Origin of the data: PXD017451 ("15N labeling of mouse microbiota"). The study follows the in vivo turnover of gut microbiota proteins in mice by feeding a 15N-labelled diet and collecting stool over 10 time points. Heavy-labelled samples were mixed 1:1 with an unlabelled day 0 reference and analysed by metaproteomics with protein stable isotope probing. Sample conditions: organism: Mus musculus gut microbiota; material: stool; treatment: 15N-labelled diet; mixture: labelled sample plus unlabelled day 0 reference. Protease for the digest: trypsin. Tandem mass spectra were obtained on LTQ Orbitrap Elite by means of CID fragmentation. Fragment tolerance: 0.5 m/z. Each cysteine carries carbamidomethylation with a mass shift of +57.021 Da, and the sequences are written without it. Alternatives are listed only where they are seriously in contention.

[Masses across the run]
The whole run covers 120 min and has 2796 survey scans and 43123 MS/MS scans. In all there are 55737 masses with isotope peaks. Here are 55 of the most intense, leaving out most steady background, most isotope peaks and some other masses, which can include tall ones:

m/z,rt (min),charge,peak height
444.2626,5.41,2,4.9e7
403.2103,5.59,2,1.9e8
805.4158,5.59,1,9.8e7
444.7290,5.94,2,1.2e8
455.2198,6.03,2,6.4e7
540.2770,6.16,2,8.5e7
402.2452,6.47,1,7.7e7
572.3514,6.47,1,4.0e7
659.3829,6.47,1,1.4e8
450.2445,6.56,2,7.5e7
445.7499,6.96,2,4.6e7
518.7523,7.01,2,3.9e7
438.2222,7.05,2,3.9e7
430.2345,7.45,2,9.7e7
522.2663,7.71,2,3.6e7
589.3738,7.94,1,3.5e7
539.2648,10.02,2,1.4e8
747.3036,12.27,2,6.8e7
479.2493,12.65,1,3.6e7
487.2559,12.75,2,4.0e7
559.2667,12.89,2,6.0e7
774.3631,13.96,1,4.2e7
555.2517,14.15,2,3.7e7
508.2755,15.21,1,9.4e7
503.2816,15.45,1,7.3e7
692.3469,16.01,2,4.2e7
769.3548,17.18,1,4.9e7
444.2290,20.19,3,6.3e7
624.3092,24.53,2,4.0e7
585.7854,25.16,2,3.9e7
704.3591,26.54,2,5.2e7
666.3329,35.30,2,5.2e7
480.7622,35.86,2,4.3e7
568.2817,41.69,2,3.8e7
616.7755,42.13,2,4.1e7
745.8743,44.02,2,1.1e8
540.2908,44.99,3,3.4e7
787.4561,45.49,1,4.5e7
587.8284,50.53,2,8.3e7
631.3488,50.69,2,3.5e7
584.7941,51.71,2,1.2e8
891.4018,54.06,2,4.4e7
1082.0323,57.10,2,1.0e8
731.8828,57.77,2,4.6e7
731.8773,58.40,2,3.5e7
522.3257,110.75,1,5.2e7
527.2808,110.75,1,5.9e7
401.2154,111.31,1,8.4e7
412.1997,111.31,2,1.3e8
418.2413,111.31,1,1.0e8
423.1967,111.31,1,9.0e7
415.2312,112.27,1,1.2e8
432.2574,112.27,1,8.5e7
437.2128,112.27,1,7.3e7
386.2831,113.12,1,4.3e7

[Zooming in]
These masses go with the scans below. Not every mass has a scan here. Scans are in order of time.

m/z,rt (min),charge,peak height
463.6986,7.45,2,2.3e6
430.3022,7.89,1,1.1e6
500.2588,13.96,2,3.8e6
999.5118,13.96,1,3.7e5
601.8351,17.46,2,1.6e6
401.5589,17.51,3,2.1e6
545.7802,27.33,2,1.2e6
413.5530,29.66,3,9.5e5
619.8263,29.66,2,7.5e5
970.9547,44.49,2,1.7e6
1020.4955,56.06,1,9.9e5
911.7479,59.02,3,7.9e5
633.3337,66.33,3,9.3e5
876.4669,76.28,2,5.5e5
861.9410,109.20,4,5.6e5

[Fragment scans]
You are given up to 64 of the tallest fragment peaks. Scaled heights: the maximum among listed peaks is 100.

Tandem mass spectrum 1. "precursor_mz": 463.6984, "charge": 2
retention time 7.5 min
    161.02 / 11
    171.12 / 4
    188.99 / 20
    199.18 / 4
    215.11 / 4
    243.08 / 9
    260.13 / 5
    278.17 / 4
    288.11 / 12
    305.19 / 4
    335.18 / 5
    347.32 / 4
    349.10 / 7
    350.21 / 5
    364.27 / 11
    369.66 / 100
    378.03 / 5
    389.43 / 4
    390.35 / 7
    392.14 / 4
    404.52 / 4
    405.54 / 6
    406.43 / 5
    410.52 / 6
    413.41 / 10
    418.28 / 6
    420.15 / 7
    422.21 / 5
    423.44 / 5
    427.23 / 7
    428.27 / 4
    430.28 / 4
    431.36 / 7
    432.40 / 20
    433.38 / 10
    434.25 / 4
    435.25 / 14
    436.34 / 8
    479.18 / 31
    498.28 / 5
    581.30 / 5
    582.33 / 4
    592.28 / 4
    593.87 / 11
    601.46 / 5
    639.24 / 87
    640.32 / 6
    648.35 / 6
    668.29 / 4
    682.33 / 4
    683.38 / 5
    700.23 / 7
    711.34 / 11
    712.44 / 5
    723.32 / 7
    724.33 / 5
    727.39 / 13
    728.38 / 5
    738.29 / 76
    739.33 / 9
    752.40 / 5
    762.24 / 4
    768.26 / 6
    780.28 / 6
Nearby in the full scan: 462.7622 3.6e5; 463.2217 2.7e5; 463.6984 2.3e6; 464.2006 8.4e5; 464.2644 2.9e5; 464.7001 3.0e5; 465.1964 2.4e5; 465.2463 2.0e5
Labelled peaks: 161.02 (a2); 171.12 (b2-H2O); 188.99 (b2); 278.17 (y2); 288.11 (b3); 335.18 (y3); 369.66 (y7^2); 420.15 (a4); 422.21 (y4); 435.25 (y8^2); 479.18 (y5); 592.28 (b6); 639.24 (y6); 640.32 (y6 M+1); 738.29 (y7); 739.33 (y7 M+1); 762.24 (b8-H2O); 780.28 (b8)
Hits:
1) GMVCGSGMK (near certain)

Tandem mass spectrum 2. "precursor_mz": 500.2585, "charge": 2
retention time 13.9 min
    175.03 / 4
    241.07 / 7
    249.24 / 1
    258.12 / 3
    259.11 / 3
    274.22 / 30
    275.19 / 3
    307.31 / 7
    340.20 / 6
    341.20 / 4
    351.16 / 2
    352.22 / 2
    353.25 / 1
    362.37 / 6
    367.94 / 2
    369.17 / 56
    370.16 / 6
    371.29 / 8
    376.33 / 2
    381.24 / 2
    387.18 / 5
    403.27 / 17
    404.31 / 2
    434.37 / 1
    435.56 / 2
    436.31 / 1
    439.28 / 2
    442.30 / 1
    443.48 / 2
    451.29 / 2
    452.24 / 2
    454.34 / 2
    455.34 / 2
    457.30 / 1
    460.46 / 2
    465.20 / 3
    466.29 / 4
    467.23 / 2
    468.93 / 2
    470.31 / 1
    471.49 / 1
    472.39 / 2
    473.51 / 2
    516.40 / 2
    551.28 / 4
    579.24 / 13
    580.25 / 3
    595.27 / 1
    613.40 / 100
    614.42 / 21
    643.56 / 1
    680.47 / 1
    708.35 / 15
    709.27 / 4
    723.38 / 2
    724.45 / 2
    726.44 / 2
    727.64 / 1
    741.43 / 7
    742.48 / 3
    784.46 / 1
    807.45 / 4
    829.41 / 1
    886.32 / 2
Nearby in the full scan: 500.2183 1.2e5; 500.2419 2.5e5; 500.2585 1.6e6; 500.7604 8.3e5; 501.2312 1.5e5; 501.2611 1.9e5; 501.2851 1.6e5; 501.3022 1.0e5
Labelled peaks: 274.22 (y2); 307.31 (y5^2); 369.17 (b4-H2O); 387.18 (b4); 403.27 (y3); 404.31 (y3 M+1); 466.29 (b5-H2O); 467.23 (b5-H2O M+1); 516.40 (y4); 579.24 (b6-H2O); 580.25 (b6-H2O M+1); 613.40 (y5); 614.42 (y5 M+1); 708.35 (b7-H2O)
Hits:
1) SSPDPLQ[Deamidated]VR (near certain)

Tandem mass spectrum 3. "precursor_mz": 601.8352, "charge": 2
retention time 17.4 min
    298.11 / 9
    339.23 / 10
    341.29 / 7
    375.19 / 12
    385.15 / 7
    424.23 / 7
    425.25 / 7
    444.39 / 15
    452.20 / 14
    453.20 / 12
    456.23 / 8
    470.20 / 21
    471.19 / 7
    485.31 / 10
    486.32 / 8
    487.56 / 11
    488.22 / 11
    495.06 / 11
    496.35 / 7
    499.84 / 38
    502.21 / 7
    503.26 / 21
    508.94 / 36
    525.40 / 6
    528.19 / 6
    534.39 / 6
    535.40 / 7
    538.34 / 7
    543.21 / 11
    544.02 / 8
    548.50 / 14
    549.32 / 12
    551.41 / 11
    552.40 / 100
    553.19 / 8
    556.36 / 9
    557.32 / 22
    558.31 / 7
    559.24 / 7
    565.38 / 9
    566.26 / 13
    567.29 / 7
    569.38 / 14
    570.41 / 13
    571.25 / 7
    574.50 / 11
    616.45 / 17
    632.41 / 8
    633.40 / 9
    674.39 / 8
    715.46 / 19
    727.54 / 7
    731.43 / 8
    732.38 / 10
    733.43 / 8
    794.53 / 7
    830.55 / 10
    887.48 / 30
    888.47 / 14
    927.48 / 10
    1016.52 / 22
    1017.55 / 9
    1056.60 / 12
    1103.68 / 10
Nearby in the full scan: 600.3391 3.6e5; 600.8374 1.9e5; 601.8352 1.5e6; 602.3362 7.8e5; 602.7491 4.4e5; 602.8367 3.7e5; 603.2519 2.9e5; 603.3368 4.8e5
Labelled peaks: 298.11 (b3-H2O); 375.19 (y3); 444.39 (y8^2); 470.20 (b5-H2O); 485.31 (y4-H2O); 488.22 (b5); 499.84 (y9-H2O^2); 503.26 (y4); 508.94 (y9^2); 552.40 (y10^2); 559.24 (a6); 616.45 (y5); 715.46 (y6); 830.55 (y7); 887.48 (y8); 888.47 (y8 M+1); 927.48 (b9); 1016.52 (y9); 1017.55 (y9 M+1); 1056.60 (b10); 1103.68 (y10)
Hits:
1) VSEGDVIKVEK (near certain)

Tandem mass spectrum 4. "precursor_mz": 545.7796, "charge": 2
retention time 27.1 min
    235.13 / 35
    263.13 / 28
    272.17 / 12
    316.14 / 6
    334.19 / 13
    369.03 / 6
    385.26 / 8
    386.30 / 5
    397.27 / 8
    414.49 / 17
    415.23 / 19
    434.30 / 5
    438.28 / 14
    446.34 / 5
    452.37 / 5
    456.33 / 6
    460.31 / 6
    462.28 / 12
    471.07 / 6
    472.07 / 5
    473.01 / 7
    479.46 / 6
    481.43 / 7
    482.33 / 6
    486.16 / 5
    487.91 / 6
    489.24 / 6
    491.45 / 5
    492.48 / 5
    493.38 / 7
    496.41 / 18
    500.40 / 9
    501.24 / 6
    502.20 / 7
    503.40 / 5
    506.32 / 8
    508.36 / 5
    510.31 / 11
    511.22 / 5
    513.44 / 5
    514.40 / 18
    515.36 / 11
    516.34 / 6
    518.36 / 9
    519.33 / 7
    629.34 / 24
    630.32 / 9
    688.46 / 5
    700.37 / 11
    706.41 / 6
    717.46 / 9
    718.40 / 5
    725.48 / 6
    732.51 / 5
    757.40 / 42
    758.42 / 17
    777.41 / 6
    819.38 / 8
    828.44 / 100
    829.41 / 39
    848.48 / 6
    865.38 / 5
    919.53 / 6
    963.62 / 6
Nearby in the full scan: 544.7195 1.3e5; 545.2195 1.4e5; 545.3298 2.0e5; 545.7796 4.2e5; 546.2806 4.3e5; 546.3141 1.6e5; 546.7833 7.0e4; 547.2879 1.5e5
Labelled peaks: 235.13 (a2); 263.13 (b2); 272.17 (y2); 316.14 (b3-H2O); 334.19 (b3); 385.26 (y3); 434.30 (a5); 462.28 (b5); 496.41 (y9^2); 514.40 (y4); 629.34 (y5); 630.32 (y5 M+1); 700.37 (y6); 706.41 (b7); 757.40 (y7); 758.42 (y7 M+1); 819.38 (b8); 828.44 (y8); 829.41 (y8 M+1)
Hits:
1) VYAGADELPR (near certain)

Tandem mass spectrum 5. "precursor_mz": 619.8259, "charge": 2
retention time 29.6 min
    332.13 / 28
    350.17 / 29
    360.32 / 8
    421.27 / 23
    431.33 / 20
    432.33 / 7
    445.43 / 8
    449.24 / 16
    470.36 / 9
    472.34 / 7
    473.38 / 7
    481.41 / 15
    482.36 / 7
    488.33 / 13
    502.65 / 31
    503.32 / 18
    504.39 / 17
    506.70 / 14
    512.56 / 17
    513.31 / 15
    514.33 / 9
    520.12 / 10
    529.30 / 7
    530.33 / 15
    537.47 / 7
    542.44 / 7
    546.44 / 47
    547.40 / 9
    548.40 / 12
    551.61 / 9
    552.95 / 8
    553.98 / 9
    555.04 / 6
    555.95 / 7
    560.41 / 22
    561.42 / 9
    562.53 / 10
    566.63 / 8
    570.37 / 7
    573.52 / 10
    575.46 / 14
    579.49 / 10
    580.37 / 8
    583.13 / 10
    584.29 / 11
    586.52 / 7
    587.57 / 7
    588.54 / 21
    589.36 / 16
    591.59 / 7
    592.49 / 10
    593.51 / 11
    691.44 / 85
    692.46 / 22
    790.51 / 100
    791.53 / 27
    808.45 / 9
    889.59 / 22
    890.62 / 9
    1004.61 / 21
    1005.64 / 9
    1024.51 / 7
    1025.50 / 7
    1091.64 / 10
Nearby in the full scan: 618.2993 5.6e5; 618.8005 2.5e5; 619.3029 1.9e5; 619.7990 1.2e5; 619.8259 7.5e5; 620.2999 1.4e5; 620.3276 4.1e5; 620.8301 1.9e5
Labelled peaks: 332.13 (b3-H2O); 350.17 (b3); 421.27 (a4); 431.33 (y4); 432.33 (y4 M+1); 445.43 (y8^2); 449.24 (b4); 502.65 (y9^2); 530.33 (b5-H2O); 537.47 (y10-H2O^2); 542.44 (y5-H2O); 546.44 (y10^2); 548.40 (b5); 560.41 (y5); 561.42 (y5 M+1); 691.44 (y6); 692.46 (y6 M+1); 790.51 (y7); 791.53 (y7 M+1); 808.45 (b7); 889.59 (y8); 890.62 (y8 M+1); 1004.61 (y9); 1005.64 (y9 M+1); 1091.64 (y10)
Hits:
1) FSDVVMEVGKK (near certain)

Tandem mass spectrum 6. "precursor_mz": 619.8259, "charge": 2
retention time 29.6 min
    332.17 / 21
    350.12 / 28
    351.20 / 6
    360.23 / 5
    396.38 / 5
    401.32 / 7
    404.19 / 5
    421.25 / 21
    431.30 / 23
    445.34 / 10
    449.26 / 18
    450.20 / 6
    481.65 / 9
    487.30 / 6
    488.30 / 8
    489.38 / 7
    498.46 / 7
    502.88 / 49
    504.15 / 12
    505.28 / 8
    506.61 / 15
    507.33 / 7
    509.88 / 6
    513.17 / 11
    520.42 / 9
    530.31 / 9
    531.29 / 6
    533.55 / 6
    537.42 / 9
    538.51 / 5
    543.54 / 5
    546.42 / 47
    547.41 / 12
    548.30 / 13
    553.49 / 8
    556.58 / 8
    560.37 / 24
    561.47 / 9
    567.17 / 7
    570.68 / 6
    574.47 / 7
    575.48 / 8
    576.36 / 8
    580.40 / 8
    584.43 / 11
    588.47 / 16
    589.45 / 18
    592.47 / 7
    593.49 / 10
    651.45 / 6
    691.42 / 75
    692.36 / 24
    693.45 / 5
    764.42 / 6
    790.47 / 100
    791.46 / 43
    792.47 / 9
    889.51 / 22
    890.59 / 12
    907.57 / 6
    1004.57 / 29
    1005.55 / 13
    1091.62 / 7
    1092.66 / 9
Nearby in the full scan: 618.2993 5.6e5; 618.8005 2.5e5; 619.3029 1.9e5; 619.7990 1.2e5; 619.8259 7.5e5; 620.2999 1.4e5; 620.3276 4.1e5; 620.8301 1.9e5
The same precursor as scan 5 and at about the same time. Shared peaks include that scan's y6, y7, y8, y8^2, y9, y9^2, y10 and y10^2.
Labelled peaks: 332.17 (b3-H2O or y3); 350.12 (b3); 351.20 (b3 M+1); 421.25 (a4); 431.30 (y4); 445.34 (y8^2); 449.26 (b4); 450.20 (b4 M+1); 502.88 (y9^2); 530.31 (b5-H2O); 546.42 (y10^2); 548.30 (b5); 560.37 (y5); 561.47 (y5 M+1); 691.42 (y6); 692.36 (y6 M+1); 790.47 (y7); 791.46 (y7 M+1); 889.51 (y8); 890.59 (y8 M+1); 907.57 (b8); 1004.57 (y9); 1005.55 (y9 M+1); 1091.62 (y10); 1092.66 (b10)
Hits:
1) FSDVVMEVGKK (near certain)

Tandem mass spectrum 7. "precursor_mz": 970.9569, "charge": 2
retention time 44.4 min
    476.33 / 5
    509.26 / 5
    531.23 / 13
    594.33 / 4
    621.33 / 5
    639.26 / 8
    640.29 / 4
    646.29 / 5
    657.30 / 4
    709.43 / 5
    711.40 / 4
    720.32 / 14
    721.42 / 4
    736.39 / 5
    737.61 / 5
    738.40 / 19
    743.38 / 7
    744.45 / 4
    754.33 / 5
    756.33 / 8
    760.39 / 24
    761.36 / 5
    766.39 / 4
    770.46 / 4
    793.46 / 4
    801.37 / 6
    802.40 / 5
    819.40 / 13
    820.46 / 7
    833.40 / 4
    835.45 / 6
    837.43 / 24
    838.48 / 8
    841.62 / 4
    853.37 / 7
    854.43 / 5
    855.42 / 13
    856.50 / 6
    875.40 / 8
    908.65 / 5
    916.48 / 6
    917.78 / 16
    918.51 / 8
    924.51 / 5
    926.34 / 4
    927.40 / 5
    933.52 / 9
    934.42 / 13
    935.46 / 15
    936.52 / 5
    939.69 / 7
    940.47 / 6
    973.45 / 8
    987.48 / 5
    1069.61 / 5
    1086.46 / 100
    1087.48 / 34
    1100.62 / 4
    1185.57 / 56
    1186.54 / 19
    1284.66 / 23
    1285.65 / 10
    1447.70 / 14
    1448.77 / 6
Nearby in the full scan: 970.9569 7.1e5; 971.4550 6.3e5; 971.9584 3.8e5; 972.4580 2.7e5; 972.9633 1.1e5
Labelled peaks: 476.33 (b5-H2O); 531.23 (y4); 639.26 (b6-H2O); 646.29 (y5); 657.30 (b6); 738.40 (b7-H2O); 743.38 (y6-NH3); 756.33 (b7); 760.39 (y6); 761.36 (y6 M+1); 837.43 (b8-H2O); 838.48 (b8-H2O M+1); 855.42 (b8); 875.40 (y7); 935.46 (y16^2); 1086.46 (y9); 1087.48 (y9 M+1); 1185.57 (y10); 1186.54 (y10 M+1); 1284.66 (y11); 1285.65 (y11 M+1); 1447.70 (y12); 1448.77 (y12 M+1)
Hits:
1) AGTTYYVVNPDNDENLR (near certain)

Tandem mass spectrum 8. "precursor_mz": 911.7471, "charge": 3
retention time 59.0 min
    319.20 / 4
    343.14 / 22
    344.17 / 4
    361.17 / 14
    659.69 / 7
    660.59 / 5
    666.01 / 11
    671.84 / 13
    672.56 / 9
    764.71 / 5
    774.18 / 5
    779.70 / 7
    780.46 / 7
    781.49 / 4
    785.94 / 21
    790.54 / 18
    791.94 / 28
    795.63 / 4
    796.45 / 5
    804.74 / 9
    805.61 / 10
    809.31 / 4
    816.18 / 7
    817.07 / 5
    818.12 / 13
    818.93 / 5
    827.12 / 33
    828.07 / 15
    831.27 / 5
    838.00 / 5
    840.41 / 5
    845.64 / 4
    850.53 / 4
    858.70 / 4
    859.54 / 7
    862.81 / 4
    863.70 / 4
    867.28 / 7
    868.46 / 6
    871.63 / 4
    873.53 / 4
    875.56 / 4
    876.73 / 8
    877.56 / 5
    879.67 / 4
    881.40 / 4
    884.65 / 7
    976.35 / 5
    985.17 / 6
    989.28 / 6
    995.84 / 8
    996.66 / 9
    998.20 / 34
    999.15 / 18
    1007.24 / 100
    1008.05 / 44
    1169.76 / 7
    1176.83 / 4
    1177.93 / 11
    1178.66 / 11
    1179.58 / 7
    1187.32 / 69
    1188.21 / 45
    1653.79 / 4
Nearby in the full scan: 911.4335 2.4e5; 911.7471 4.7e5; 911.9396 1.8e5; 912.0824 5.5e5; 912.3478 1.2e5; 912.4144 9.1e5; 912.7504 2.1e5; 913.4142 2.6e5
Labelled peaks: no ion series assigned
Hits: unassigned

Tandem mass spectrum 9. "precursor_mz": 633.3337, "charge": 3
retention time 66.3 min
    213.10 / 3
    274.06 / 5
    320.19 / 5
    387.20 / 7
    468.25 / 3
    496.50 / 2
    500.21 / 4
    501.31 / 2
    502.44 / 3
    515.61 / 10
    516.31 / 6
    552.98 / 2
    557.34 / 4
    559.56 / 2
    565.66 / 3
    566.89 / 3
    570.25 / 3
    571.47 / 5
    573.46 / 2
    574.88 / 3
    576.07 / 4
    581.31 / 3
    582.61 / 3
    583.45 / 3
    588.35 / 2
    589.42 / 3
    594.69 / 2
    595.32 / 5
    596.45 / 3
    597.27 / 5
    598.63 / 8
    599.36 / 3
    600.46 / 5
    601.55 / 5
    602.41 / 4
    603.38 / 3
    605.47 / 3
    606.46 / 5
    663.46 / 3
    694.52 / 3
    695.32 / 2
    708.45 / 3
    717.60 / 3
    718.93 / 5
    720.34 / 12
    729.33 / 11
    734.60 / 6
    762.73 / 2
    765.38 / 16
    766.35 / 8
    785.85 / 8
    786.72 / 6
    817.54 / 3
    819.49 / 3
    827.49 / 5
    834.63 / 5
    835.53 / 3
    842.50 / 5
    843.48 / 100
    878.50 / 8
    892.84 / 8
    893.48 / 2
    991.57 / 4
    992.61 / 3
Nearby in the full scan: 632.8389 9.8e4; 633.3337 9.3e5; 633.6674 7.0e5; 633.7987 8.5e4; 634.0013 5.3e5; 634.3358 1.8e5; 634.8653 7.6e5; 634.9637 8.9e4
Labelled peaks: 213.10 (b2); 720.34 (y13^2); 729.33 (y6); 842.50 (y7); 843.48 (y15^2)
Hits:
1) IVDMNEGALLLPHFNSK (near certain)

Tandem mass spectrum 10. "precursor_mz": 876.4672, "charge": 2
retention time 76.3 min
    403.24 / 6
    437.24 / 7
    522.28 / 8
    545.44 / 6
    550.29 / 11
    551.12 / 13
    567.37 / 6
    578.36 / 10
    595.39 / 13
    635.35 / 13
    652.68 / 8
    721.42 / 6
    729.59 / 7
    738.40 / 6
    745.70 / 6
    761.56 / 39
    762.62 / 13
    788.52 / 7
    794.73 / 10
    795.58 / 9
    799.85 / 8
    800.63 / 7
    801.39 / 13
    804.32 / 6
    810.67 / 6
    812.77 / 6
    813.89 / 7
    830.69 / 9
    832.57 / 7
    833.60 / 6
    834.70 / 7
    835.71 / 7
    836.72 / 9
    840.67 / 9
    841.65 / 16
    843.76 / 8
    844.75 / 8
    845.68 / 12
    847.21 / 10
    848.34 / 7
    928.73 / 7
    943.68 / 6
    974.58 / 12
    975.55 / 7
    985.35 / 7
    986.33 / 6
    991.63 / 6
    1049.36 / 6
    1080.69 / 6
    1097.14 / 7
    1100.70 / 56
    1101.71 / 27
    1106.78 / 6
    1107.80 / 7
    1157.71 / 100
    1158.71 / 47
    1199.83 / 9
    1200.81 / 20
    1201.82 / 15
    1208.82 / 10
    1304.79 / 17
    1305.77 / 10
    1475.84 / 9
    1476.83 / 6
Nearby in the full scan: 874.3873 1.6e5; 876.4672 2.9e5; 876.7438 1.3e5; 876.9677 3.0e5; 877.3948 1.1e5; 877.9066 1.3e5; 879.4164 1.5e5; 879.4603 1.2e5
Labelled peaks: 545.44 (y5); 551.12 (y10^2); 567.37 (a5); 578.36 (b5-NH3); 595.39 (b5); 635.35 (b6-NH3); 721.42 (a7); 738.40 (y14^2); 761.56 (y7); 762.62 (y7 M+1); 974.58 (b9-NH3); 975.55 (b9-NH3 M+1); 991.63 (b9); 1100.70 (y10); 1101.71 (y10 M+1); 1157.71 (y11); 1158.71 (y11 M+1); 1304.79 (y12); 1305.77 (y12 M+1); 1475.84 (y14); 1476.83 (y14 M+1)
Hits:
1) YLGNFGPEISETLLAK (very likely)

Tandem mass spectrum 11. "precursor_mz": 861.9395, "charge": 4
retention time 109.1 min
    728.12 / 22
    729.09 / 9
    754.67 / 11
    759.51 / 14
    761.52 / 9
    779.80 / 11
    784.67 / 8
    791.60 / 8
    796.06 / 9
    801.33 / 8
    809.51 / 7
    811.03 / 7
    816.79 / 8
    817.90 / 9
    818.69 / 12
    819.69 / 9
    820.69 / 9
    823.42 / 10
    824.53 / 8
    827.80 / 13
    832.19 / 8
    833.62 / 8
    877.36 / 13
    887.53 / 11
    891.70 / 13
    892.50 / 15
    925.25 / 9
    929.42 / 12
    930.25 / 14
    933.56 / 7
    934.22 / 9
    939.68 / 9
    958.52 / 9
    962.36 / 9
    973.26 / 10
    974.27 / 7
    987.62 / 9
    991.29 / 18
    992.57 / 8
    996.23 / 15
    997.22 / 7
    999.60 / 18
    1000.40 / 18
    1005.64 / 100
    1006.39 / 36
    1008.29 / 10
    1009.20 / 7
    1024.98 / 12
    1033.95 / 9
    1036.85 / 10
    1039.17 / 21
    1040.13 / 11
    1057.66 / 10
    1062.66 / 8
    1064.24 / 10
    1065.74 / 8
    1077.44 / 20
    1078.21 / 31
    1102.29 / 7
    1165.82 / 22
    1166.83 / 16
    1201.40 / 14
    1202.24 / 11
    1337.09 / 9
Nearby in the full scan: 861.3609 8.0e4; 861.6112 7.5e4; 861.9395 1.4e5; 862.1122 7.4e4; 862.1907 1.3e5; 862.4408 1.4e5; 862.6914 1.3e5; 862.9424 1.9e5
Labelled peaks: no ion series assigned
Hits: unassigned

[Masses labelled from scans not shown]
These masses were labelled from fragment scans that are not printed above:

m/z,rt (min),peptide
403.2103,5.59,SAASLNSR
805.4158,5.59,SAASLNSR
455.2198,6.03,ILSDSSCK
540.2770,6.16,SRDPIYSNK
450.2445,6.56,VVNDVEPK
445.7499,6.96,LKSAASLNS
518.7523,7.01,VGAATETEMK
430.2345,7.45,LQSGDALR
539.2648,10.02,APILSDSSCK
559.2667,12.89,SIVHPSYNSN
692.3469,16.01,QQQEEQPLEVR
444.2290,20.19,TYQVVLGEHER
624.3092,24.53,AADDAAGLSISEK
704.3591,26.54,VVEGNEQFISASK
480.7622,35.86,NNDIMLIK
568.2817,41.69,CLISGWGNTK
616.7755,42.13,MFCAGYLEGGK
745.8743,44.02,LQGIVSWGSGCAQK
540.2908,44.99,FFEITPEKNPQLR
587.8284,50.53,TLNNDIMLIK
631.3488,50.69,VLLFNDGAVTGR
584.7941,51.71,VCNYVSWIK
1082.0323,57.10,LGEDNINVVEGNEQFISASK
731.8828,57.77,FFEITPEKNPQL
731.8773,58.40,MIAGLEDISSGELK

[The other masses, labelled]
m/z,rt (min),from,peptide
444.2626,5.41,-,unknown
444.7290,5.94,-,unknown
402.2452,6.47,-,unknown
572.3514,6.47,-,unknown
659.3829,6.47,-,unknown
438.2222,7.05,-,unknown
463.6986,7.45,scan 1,GMVCGSGMK
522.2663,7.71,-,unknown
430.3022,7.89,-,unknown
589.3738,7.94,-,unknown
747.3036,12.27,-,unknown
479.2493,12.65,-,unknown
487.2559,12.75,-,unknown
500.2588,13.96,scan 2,SSPDPLQ[Deamidated]VR
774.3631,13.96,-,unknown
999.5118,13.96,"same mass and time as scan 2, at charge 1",SSPDPLQ[Deamidated]VR
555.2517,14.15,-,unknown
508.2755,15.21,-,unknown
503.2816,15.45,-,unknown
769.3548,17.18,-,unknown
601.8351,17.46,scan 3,VSEGDVIKVEK
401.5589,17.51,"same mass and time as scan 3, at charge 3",VSEGDVIKVEK
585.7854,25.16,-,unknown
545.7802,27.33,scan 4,VYAGADELPR
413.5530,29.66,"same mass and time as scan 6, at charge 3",FSDVVMEVGKK
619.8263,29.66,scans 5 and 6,FSDVVMEVGKK
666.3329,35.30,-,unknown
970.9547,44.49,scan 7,AGTTYYVVNPDNDENLR
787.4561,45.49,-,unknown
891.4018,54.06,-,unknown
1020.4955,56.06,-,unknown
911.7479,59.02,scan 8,unknown
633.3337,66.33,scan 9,IVDMNEGALLLPHFNSK
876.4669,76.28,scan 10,YLGNFGPEISETLLAK
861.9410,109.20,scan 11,unknown
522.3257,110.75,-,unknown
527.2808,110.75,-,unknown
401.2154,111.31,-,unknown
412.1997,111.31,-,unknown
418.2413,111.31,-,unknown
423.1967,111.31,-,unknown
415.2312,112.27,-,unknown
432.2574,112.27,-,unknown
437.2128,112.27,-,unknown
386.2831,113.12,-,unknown